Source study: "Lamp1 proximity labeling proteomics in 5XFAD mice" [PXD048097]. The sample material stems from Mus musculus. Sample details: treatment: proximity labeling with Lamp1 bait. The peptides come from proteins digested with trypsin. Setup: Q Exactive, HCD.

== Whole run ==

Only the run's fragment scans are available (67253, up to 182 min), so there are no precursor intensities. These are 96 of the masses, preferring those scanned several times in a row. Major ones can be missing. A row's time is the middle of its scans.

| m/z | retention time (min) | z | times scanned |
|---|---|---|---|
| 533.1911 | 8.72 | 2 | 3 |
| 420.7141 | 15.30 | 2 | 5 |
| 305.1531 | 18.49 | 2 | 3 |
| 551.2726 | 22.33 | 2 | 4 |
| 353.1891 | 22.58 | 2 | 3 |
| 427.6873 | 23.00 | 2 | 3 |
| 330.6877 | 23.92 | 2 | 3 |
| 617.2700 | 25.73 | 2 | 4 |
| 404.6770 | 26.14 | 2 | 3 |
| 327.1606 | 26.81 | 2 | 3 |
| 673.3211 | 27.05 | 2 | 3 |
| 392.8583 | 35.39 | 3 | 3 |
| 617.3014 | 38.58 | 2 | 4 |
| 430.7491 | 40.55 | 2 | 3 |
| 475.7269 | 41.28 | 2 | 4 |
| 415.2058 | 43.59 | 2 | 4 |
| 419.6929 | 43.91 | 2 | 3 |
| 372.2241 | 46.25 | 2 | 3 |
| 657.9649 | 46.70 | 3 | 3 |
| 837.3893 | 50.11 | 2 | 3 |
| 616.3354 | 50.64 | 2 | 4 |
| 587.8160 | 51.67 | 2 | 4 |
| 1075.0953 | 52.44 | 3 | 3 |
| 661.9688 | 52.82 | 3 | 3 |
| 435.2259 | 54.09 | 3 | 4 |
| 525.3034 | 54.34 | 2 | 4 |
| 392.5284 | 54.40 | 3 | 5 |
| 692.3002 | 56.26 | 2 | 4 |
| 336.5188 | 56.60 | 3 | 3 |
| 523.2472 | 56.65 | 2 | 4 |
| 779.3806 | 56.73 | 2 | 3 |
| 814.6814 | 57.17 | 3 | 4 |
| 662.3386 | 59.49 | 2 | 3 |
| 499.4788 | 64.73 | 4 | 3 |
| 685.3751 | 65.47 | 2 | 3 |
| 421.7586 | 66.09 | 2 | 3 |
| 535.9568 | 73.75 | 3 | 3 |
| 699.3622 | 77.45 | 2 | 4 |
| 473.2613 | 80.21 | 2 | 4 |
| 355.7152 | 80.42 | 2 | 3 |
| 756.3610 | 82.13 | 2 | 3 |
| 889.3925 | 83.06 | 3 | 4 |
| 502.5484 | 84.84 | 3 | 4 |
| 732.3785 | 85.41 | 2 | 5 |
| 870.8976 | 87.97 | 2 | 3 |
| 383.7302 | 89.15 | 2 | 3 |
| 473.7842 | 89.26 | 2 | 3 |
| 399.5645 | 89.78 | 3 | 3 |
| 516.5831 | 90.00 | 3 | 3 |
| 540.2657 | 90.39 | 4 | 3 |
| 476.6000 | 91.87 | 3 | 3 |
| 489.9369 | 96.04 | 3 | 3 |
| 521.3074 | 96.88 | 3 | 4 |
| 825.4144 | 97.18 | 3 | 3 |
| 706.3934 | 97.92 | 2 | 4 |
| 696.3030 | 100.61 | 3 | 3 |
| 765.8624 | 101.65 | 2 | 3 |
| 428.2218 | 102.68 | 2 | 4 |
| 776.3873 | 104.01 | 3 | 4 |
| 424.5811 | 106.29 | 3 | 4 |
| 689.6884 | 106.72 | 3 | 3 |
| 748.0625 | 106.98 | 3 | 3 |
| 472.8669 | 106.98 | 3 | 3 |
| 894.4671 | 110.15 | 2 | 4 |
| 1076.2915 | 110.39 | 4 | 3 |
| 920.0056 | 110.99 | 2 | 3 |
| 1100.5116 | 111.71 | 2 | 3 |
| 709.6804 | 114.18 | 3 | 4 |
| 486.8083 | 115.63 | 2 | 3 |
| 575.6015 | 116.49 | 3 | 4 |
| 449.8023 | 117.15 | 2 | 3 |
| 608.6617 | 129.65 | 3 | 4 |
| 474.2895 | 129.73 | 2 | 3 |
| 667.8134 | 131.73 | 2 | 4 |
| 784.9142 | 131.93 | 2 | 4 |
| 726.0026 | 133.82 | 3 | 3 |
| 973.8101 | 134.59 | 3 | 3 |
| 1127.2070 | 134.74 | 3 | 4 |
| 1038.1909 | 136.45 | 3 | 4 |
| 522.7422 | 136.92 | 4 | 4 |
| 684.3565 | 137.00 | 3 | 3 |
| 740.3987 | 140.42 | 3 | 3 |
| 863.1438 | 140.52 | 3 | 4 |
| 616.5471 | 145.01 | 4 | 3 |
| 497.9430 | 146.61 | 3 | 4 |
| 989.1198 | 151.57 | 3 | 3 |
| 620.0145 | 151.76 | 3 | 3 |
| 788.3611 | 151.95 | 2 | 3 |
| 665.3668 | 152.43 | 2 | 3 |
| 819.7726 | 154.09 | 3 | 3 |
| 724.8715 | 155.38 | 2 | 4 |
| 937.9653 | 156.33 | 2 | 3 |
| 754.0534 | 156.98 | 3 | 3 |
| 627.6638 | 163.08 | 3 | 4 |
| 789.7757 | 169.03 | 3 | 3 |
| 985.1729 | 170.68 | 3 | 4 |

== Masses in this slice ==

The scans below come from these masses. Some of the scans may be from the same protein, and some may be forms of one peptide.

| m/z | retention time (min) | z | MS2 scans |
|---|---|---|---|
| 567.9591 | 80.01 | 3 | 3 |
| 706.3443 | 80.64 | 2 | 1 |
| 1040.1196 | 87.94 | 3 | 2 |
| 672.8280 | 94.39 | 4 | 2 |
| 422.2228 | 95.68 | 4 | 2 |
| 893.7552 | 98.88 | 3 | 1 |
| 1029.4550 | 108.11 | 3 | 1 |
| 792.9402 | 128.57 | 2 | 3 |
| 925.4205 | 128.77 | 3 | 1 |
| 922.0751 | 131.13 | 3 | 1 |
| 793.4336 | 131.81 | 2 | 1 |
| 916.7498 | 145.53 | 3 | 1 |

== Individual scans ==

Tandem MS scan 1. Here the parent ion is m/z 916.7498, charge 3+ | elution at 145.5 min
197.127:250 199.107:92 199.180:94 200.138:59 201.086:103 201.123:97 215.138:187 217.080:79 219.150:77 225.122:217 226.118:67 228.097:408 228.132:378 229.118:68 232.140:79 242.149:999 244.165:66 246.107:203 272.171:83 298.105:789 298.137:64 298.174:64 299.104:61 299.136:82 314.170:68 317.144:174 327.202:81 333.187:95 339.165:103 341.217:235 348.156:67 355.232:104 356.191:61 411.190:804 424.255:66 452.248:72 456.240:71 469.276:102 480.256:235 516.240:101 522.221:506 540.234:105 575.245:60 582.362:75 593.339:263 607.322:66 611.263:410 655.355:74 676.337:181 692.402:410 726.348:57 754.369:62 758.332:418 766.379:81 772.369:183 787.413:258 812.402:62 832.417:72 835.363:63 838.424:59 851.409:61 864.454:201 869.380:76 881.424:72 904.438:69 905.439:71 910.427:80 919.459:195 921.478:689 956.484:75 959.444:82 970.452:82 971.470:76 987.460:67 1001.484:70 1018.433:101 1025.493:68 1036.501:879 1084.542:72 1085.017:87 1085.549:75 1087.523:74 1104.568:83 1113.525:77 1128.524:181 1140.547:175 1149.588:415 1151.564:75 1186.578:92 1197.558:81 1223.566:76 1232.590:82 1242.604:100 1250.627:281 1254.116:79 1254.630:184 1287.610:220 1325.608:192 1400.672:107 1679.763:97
Peptide call: unidentified

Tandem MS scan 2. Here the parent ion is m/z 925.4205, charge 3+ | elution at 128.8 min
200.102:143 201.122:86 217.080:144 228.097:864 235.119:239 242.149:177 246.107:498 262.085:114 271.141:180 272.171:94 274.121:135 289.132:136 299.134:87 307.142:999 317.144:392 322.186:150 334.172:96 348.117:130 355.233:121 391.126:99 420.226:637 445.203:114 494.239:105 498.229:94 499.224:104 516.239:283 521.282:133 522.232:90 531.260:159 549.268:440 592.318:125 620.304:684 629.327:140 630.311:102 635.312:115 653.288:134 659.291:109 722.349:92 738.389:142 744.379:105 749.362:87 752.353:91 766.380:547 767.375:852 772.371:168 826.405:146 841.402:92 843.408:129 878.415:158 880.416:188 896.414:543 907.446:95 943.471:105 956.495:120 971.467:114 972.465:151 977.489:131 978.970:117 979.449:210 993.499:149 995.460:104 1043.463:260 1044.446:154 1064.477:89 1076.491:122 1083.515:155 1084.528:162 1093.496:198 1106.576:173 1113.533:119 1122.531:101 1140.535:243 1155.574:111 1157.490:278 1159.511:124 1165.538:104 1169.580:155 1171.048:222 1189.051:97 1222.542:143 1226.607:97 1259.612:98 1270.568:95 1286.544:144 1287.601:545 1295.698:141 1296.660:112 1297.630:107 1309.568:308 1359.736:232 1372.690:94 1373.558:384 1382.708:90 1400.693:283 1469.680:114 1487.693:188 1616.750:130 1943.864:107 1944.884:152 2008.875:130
Peptide call: SSAAQAIHPGYGFLSENM[Oxidation]EFAELC[Carbamidomethyl]K via the M+1 peak 85%
From: Methylcrotonoyl-CoA carboxylase subunit alpha, mitochondrial (Mccc1, Q99MR8)
What each peak is: 307.142 y2, 228.097 b3-H2O, 767.375 y6, 620.304 y5, 420.226 y3, 766.380 b8, 1287.601 b13, 896.414 y7, 246.107 b3, 549.268 y4, 317.144 b4, 1373.558 y11, 1309.568 y11-CH4SO, 516.239 b6, 1400.693 b14, 1157.490 y9, 1043.463 y8, 1140.535 b12, 235.119 int HP, 979.449 y8-CH4SO, 1093.496 y9-CH4SO, 271.141 int AAQ, 1084.528 b11 isotope, 531.260 y4-H2O, 878.415 y7-H2O, 1083.515 b11, 1944.884 y17-CH4SO isotope, 322.186 int AIH, 1286.544 y10, 217.080 int SE, 1222.542 y10-CH4SO, 200.102 int AQ, 738.389 a8, 629.327 b7, 289.132 y2-H2O, 274.121 int LC[Carbamidomethyl], 1616.750 b16, 635.312 int PGYGFL, 262.085 int NM[Oxidation], 445.203 b5, 1943.864 y17-CH4SO, 1122.531 b12-H2O, 391.126 int ENM[Oxidation], 1259.612 a13, 1270.568 b13-NH3, 1372.690 a14, 498.229 b6-H2O, 522.232 y8^2, 299.134 b4-H2O, 749.362 b8-NH3, 201.122 int LS

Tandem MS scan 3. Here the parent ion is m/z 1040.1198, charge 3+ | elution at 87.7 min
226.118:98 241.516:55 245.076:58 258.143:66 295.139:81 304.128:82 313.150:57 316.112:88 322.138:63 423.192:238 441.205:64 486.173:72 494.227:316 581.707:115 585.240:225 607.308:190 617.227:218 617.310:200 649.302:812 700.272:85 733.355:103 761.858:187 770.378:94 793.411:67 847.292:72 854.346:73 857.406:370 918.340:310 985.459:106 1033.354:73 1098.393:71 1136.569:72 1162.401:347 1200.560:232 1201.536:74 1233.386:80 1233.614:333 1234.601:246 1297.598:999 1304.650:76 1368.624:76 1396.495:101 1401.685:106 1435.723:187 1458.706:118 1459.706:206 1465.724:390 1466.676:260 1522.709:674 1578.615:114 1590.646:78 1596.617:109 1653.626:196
Peptide call: NSM[Dioxidation]HVDMADEAYSIGPAPSQQSYLAM[Oxidation]EK 45% or NSMHVDM[Dioxidation]ADEAYSIGPAPSQQSYLAM[Oxidation]EK 40%
From: Methylcrotonoyl-CoA carboxylase subunit alpha, mitochondrial (Mccc1, Q99MR8)
What each peak is for the first candidate: 1297.598 y11, 649.302 y11^2, 1522.709 y14, 1465.724 y13, 857.406 y7, 1162.401 b10, 494.227 y4, 918.340 b8, 423.192 y3, 1200.560 y10, 617.227 b11^2, 1459.706 y14-CH4SO isotope, 1653.626 b15, 607.308 y5, 761.858 y14^2, 1458.706 y14-CH4SO, 581.707 b10^2, 1578.615 b14-H2O, 1596.617 b14, 985.459 y8, 1401.685 y13-CH4SO, 733.355 y13^2, 1396.495 b12, 226.118 int GPA, 770.378 y6, 316.112 int ADE, 304.128 int AYS-H2O, 295.139 int PSQ-H2O, 1368.624 y12, 1033.354 b9, 847.292 b7, 258.143 y2-H2O, 441.205 int PSQQ, 322.138 int AYS, 245.076 int DE, 313.150 int PSQ

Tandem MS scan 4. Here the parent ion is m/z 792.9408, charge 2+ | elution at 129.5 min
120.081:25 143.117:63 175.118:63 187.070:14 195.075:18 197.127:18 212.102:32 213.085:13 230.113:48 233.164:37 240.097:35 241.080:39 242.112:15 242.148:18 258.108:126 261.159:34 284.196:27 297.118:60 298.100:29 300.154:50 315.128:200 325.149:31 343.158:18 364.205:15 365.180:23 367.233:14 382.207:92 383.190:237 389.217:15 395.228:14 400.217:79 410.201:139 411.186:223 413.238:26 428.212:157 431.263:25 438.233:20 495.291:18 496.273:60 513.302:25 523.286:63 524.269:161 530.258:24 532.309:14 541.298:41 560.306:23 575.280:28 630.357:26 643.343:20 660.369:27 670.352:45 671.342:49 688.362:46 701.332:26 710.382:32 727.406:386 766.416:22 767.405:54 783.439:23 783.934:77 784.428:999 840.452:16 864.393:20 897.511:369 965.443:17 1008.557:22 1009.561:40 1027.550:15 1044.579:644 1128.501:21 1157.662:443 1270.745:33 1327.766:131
Peptide call: QEGIIFIGPPSSAIR 99%
From: Methylcrotonoyl-CoA carboxylase subunit alpha, mitochondrial (Mccc1, Q99MR8)
What each peak is: 784.428 y8, 1044.579 y10, 1157.662 y11, 727.406 y7, 897.511 y9, 411.186 b4-NH3, 315.128 b3, 524.269 b5-NH3, 428.212 b4, 410.201 b4-H2O, 1327.766 y13, 258.108 b2, 400.217 a4, 783.934 precursor-H2O^2, 523.286 b5-H2O, 175.118 y1, 297.118 b3-H2O, 767.405 y8-NH3, 300.154 int EGI, 671.342 b6-NH3, 230.113 a2, 688.362 b6, 670.352 b6-H2O, 541.298 b5, 241.080 b2-NH3, 233.164 int IF-CO, 240.097 b2-H2O, 261.159 int IF, 1270.745 y12, 710.382 y7-NH3, 298.100 b3-NH3, 660.369 a6, 284.196 int GII, 630.357 y6, 413.238 int EGII, 120.081 F immonium, 431.263 int GIIF, 513.302 a5, 783.439 b7-H2O, 766.416 y8-H2O, 343.158 int PSSA, 840.452 b8-H2O, 364.205 y7^2, 1027.550 y10-NH3, 187.070 int EG

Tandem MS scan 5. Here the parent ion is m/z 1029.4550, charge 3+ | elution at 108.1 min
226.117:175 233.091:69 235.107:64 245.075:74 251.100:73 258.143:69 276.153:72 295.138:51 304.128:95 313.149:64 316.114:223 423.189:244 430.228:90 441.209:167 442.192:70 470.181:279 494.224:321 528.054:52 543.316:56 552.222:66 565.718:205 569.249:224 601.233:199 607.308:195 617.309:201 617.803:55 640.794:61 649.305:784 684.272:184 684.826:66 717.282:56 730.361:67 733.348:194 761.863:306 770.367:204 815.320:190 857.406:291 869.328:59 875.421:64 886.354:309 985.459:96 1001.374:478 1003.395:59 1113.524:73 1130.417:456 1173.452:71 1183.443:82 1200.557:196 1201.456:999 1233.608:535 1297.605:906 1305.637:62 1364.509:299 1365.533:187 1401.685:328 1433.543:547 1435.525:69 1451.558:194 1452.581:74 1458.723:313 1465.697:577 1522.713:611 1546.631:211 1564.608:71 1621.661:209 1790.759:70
Peptide call: NSMHVDMADEAYSIGPAPSQQSYLAM[Oxidation]EK 99%
From: Methylcrotonoyl-CoA carboxylase subunit alpha, mitochondrial (Mccc1, Q99MR8)
What each peak is: 1201.456 b11, 1297.605 y11, 649.305 y11^2, 1522.713 y14, 1465.697 y13, 1433.543 b13-H2O, 1233.608 y11-CH4SO, 1001.374 b9, 1130.417 b10, 494.224 y4, 1458.723 y14-CH4SO, 886.354 b8, 761.863 y14^2, 1364.509 b12, 857.406 y7, 470.181 b4, 423.189 y3, 569.249 b5, 316.114 int ADE, 1546.631 b14-H2O, 1621.661 b15, 565.718 b10^2, 770.367 y6, 617.309 y11-CH4SO^2, 601.233 b11^2, 1200.557 y10, 607.308 y5, 1451.558 b13, 733.348 y13^2, 815.320 b7, 684.272 b6, 226.117 int GPA, 441.209 int PSQQ, 985.459 y8, 430.228 y4-CH4SO, 1183.443 b11-H2O, 245.075 int DE, 251.100 int YS, 1113.524 y9, 276.153 y2, 233.091 int YS-H2O, 258.143 y2-H2O, 552.222 b5-NH3, 684.826 y12^2, 235.107 int AY, 313.149 int PSQ, 640.794 y11-NH3^2, 869.328 b8-NH3, 717.282 b13-H2O^2, 543.316 y5-CH4SO, 295.138 int PSQ-H2O

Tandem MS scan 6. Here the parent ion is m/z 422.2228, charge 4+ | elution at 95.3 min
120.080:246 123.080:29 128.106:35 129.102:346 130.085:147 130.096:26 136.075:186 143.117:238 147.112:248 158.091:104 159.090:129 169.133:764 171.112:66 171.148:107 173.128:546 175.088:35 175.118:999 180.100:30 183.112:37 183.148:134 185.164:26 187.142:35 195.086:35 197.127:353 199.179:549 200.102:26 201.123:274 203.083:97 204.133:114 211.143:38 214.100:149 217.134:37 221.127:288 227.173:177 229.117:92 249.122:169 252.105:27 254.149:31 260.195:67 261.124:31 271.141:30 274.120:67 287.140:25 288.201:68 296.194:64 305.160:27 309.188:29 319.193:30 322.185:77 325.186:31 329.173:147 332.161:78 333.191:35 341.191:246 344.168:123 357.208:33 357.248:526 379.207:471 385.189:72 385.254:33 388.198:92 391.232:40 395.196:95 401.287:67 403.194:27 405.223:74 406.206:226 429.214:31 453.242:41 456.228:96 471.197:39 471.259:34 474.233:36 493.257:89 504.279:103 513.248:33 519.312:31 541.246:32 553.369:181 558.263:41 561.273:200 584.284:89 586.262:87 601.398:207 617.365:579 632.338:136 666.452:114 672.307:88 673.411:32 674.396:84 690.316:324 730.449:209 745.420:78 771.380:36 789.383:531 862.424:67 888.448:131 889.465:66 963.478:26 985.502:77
Peptide call: SIMAAAGVPVVEGYHGK 99%
From: Methylcrotonoyl-CoA carboxylase subunit alpha, mitochondrial (Mccc1, Q99MR8)
What each peak is: 173.128 a2, 789.383 y7, 129.102 y1-H2O, 690.316 y6, 201.123 b2, 147.112 y1, 341.191 y3, 561.273 y5, 136.075 Y immonium, 329.173 y9^3, 130.085 y1-NH3, 888.448 y8, 204.133 y2, 456.228 b5-H2O, 395.196 y7^2, 493.257 y9^2, 584.284 b7-H2O, 672.307 y6-H2O, 332.161 b3, 985.502 y9, 385.189 b4-H2O, 274.120 int MAA, 296.194 int VPV, 183.112 b2-H2O, 771.380 y7-H2O, 474.233 b5, 325.186 int AGVP, 254.149 int GVP, 271.141 int AAAG, 403.194 b4, 200.102 int AAG

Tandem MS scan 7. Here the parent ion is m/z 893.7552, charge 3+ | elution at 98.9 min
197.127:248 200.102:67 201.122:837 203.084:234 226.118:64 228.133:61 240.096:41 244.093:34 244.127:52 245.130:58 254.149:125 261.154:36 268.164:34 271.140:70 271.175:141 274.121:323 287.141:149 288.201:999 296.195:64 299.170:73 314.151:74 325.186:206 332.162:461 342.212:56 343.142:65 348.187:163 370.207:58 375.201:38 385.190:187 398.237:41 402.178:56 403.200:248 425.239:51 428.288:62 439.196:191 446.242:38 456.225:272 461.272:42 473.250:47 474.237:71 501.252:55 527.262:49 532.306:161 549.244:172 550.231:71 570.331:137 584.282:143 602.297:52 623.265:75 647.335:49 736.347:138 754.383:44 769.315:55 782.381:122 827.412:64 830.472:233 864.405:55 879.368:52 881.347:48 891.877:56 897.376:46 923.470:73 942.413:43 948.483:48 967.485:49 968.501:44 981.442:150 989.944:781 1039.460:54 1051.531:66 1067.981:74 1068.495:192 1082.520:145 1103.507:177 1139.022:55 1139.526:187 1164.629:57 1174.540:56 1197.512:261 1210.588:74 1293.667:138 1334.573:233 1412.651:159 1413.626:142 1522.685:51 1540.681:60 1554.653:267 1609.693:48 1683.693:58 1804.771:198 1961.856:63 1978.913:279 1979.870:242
Against scan 6, the neutral mass is about 993.38 Da heavier. Recurring here: scan 6's b2, b3, b4 and b5. Moved by the same mass, divided by the ion's charge: that scan's y2 to 1197.512 (y10 here), y3 to 1334.573 (y11 here), y5 to 1554.653 (y13 here), y6 to 1683.693 (y14 here), y7^2 to 891.877 (y15^2 here).
Peptide call: SIMAAAGVPVVEGYHGKDQSDQC[Trioxidation]LR 90%
From: Methylcrotonoyl-CoA carboxylase subunit alpha, mitochondrial (Mccc1, Q99MR8)
What each peak is: 288.201 y2, 201.122 b2, 989.944 y17^2, 332.162 b3, 274.121 int MAA, 456.225 b5-H2O, 1554.653 y13, 1197.512 y10, 403.200 b4, 197.127 int VP, 203.084 int MA, 1334.573 y11, 325.186 int AGVP, 439.196 y3, 385.190 b4-H2O, 1103.507 y20^2, 549.244 y4-H2O, 981.442 y17-NH3^2, 584.282 b7-H2O, 271.175 y2-NH3, 254.149 int GVP, 1067.981 y19^2, 314.151 b3-H2O, 299.170 int AAGV, 550.231 y4-NH3, 474.237 b5, 271.140 int AAAG, 200.102 int AAG, 296.195 int VPV, 1961.856 y17-NH3, 228.133 int AGV, 245.130 int IM, 1683.693 y14, 1174.540 y22^2, 891.877 y15^2, 769.315 y6, 1139.022 y21^2, 602.297 b7, 244.127 int KD, 879.368 y7-H2O, 425.239 int PVVE, 527.262 b6-H2O, 897.376 y7, 446.242 a5, 244.093 int DQ

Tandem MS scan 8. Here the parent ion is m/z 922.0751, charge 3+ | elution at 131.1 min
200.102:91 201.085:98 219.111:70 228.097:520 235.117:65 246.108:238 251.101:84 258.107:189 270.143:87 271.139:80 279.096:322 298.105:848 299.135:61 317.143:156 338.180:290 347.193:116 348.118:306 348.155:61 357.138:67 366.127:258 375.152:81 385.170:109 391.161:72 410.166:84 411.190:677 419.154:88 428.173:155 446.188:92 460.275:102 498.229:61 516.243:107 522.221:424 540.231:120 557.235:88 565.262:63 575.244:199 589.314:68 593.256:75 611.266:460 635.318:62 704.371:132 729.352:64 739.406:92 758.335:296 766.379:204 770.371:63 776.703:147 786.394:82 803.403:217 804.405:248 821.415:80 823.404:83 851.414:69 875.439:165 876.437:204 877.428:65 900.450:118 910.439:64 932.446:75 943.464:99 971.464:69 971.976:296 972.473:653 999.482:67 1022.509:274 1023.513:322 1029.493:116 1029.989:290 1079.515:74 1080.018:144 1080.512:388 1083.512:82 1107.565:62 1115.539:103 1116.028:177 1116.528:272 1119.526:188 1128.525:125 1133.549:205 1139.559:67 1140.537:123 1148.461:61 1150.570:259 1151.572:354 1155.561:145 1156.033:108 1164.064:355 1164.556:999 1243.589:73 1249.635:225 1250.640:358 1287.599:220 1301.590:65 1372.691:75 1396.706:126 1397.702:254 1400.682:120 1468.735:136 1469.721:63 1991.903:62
Peptide call: SSAAQAIHPGYGFLSENM[Oxidation]EFAELC[Trioxidation]K 45%
From: Methylcrotonoyl-CoA carboxylase subunit alpha, mitochondrial (Mccc1, Q99MR8), if the peptide is right
What each peak is: 298.105 y2, 411.190 y3, 228.097 b3-H2O, 611.266 y5, 522.221 y4-H2O, 758.335 y6, 246.108 b3, 1287.599 b13, 766.379 b8, 317.143 b4, 428.173 b5-NH3, 1140.537 b12, 540.231 y4, 1400.682 b14, 516.243 b6, 1083.512 b11, 271.139 int AAQ, 593.256 y5-H2O, 1372.691 a14, 1469.721 b15-H2O, 635.318 int PGYGFL, 1148.461 y9, 498.229 b6-H2O, 299.135 b4-H2O, 348.155 int EFA

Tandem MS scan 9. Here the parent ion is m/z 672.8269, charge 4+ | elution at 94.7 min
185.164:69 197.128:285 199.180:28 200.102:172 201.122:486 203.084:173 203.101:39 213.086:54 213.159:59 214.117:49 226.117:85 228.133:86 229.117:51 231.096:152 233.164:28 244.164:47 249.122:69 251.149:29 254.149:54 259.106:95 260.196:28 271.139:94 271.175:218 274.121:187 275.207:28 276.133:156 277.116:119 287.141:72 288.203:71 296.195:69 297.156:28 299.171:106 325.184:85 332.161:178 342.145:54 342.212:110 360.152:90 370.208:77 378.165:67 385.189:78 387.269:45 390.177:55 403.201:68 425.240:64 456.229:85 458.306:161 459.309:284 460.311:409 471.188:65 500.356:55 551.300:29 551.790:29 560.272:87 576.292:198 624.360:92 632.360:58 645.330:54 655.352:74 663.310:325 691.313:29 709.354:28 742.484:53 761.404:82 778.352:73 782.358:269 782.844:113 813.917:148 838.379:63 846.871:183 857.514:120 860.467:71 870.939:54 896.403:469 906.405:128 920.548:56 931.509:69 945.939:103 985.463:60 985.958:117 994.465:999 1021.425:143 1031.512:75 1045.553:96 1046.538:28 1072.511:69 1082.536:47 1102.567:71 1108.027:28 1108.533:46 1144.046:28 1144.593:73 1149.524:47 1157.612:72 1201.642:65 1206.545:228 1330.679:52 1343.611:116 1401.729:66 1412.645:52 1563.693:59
Against scan 7, the neutral mass is about 9.03 Da heavier. Shared peaks include that scan's b2, b3, b4 and y2. Moved by the same mass: that scan's y6 to 778.352, y7 to 906.405, y10 to 1206.545, y11 to 1343.611, y13 to 1563.693.
Peptide call: SIMAAAGVPVVEGYHGKDQSDQC[Carbamidomethyl]LR 99%
From: Methylcrotonoyl-CoA carboxylase subunit alpha, mitochondrial (Mccc1, Q99MR8)
What each peak is: 994.465 y17^2, 201.122 b2, 896.403 y15^2, 663.310 y17^3, 197.128 int VP, 782.358 y13^2, 1206.545 y10, 271.175 y2-NH3, 576.292 y4, 274.121 int C[Carbamidomethyl]L, 846.871 y14^2, 332.161 b3, 203.084 int MA, 200.102 int AAG, 1021.425 y8, 906.405 y7, 985.958 y17-NH3^2, 1343.611 y11, 299.171 int AAGV, 945.939 y16^2, 271.139 int AAAG, 228.133 int AGV, 456.229 b5-H2O, 325.184 int AGVP, 385.189 b4-H2O, 778.352 y6, 288.203 y2, 1072.511 y19^2, 296.195 int VPV, 403.201 b4, 425.240 int PVVE, 985.463 y17-H2O^2, 1563.693 y13, 254.149 int GVP, 229.117 int VE, 214.117 int AAA, 1149.524 y9, 1108.533 y20^2 isotope, 691.313 y5, 1108.027 y20^2

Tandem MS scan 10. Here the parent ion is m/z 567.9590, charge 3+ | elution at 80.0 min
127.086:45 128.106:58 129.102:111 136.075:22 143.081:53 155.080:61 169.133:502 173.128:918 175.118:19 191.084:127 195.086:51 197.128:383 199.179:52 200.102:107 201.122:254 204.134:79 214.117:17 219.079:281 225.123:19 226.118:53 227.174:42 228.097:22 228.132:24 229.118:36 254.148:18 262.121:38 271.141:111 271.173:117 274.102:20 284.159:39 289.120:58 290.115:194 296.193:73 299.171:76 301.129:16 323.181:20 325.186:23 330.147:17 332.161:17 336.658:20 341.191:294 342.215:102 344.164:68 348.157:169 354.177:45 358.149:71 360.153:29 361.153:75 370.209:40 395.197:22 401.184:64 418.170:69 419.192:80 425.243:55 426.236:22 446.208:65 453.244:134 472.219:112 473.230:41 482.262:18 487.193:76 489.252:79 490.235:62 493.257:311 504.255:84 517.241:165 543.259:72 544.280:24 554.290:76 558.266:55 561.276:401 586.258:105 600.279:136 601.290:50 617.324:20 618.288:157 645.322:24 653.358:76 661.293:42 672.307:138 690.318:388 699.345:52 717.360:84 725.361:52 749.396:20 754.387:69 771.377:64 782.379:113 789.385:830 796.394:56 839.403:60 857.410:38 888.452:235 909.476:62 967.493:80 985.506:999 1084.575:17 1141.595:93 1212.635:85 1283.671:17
Relative to scan 6, the neutral mass is about 15.99 Da heavier. Recurring here: scan 6's y2, y3, y6, y7, y7^2, y8, y9 and y9^2. Moved by the same mass: that scan's b3 to 348.157, b4 to 419.192, b5 to 490.235.
Peptide call: SIM[Oxidation]AAAGVPVVEGYHGK 99%
From: Methylcrotonoyl-CoA carboxylase subunit alpha, mitochondrial (Mccc1, Q99MR8)
What each peak is: 985.506 y9, 173.128 a2, 789.385 y7, 169.133 int VP-CO, 690.318 y6, 197.128 int VP, 493.257 y9^2, 341.191 y3, 219.079 int M[Oxidation]A, 201.122 b2, 888.452 y8, 290.115 int M[Oxidation]AA, 348.157 b3, 618.288 b7, 672.307 y6-H2O, 600.279 b7-H2O, 191.084 int M[Oxidation]A-CO, 472.219 b5-H2O, 129.102 y1-H2O, 271.141 int AAAG, 200.102 int AAG, 1141.595 b12, 1212.635 y12, 717.360 b8, 504.255 y4, 419.192 b4, 967.493 y9-H2O, 204.134 y2, 554.290 b7-CH4SO, 299.171 int AAGV, 487.193 int EGYH, 653.358 b8-CH4SO, 361.153 int M[Oxidation]AAA, 296.193 int VPV, 543.259 b6-H2O, 358.149 int GYH, 401.184 b4-H2O, 771.377 y7-H2O, 490.235 b5, 796.394 b9-H2O, 143.081 int AA, 699.345 b8-H2O, 195.086 int HG, 284.159 b3-CH4SO, 229.118 int VE, 228.132 int AGV, 645.322 int PVVEGY, 325.186 int AGVP, 395.197 y7^2, 426.236 b5-CH4SO, 136.075 Y immonium, 336.658 y6-H2O^2, 323.181 y3-H2O, 254.148 int GVP, 482.262 int PVVEG, 332.161 int IM[Oxidation]A, 214.117 int AAA, 330.147 b3-H2O, 1283.671 y13, 1084.575 y10, 301.129 int YH

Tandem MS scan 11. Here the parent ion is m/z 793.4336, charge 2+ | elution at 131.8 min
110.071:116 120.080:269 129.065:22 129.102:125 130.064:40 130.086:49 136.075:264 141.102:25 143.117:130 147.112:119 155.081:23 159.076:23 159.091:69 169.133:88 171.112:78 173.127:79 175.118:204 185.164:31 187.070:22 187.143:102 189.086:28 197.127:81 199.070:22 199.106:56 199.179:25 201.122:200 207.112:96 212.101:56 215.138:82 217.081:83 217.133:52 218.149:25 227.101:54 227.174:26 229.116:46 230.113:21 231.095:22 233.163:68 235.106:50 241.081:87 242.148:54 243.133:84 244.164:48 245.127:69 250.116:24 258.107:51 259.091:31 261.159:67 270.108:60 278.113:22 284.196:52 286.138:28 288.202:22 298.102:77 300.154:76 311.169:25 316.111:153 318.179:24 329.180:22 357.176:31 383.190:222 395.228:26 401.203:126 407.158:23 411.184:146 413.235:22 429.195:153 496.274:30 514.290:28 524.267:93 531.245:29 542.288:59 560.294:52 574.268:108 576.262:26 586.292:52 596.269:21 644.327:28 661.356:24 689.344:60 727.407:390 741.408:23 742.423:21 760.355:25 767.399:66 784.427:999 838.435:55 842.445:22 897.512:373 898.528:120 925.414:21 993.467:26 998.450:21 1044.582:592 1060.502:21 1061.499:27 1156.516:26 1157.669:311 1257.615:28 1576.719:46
Relative to scan 4, the neutral mass is about 0.99 Da heavier. Shared peaks include that scan's y1, y7, y8, y9, y10 and y11. Shifted by that mass: scan 4's b2 to 259.091, b3 to 316.111, b4 to 429.195, b5 to 542.288, b6 to 689.344.
Peptide call: Q[Deamidated]EGIIFIGPPSSAIR 99%
From: Methylcrotonoyl-CoA carboxylase subunit alpha, mitochondrial (Mccc1, Q99MR8)
What each peak is: 784.427 y8, 1044.582 y10, 727.407 y7, 897.512 y9, 1157.669 y11, 120.080 F immonium, 175.118 y1, 316.111 b3, 429.195 b4, 411.184 b4-H2O, 143.117 int GI-CO, 401.203 a4, 524.267 b5-H2O, 241.081 b2-H2O, 171.112 int GI, 298.102 b3-H2O, 300.154 int EGI, 233.163 int IF-CO, 261.159 int IF, 767.399 y8-NH3, 689.344 b6, 542.288 b5, 284.196 int GII, 259.091 b2, 227.174 int II, 199.179 int II-CO, 318.179 int FIG, 661.356 a6, 159.076 int SA, 155.081 int GP, 288.202 y2, 187.070 int EG, 413.235 int EGII, 231.095 a2

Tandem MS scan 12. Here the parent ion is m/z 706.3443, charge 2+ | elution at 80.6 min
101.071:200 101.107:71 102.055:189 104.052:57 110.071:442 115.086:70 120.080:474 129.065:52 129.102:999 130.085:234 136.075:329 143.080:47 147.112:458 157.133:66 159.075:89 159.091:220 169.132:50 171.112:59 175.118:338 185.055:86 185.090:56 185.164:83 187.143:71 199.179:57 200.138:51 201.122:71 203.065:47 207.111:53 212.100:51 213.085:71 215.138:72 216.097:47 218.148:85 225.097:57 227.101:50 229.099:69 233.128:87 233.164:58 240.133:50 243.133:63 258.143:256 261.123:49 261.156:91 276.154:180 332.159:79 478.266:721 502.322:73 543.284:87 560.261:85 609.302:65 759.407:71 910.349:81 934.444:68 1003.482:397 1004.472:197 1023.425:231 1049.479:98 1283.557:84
Peptide call: KSFN[Deamidated]DDAMLIEK 98%
From: Methylcrotonoyl-CoA carboxylase subunit alpha, mitochondrial (Mccc1, Q99MR8)
What each peak is: 129.102 y1-H2O, 120.080 F immonium, 147.112 y1, 258.143 y2-H2O, 130.085 y1-NH3, 1023.425 b9, 102.055 E immonium, 276.154 y2, 1049.479 y9, 560.261 b10-NH3^2, 1283.557 y11, 910.349 b8, 502.322 y4, 101.107 a1, 934.444 y8, 104.052 M immonium

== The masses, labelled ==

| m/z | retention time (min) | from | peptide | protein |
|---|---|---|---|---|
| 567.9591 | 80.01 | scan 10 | SIM[Oxidation]AAAGVPVVEGYHGK | Mccc1 |
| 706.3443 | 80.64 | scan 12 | KSFN[Deamidated]DDAMLIEK | Mccc1 |
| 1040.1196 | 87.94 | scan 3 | NSM[Dioxidation]HVDMADEAYSIGPAPSQQSYLAM[Oxidation]EK (site uncertain) | Mccc1 |
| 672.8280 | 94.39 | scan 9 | SIMAAAGVPVVEGYHGKDQSDQC[Carbamidomethyl]LR | Mccc1 |
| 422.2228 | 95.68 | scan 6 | SIMAAAGVPVVEGYHGK | Mccc1 |
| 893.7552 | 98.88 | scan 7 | SIMAAAGVPVVEGYHGKDQSDQC[Trioxidation]LR | Mccc1 |
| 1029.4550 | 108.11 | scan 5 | NSMHVDMADEAYSIGPAPSQQSYLAM[Oxidation]EK | Mccc1 |
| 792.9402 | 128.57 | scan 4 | QEGIIFIGPPSSAIR | Mccc1 |
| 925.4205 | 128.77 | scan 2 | SSAAQAIHPGYGFLSENM[Oxidation]EFAELC[Carbamidomethyl]K via the M+1 peak | Mccc1 |
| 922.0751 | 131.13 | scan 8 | SSAAQAIHPGYGFLSENM[Oxidation]EFAELC[Trioxidation]K (only a guess) | Mccc1, if the peptide is right |
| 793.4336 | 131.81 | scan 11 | Q[Deamidated]EGIIFIGPPSSAIR | Mccc1 |
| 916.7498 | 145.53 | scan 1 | no label | - |

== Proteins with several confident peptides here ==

- Scans 2, 3, 4, 5, 6, 7, 9, 10, 11 and 12: 6 peptides of Methylcrotonoyl-CoA carboxylase subunit alpha, mitochondrial (Mccc1, Q99MR8). These scans cover residues 81-108, 115-154, 164-188 and 233-244 of its 717 residues. Scan 8 may belong here too.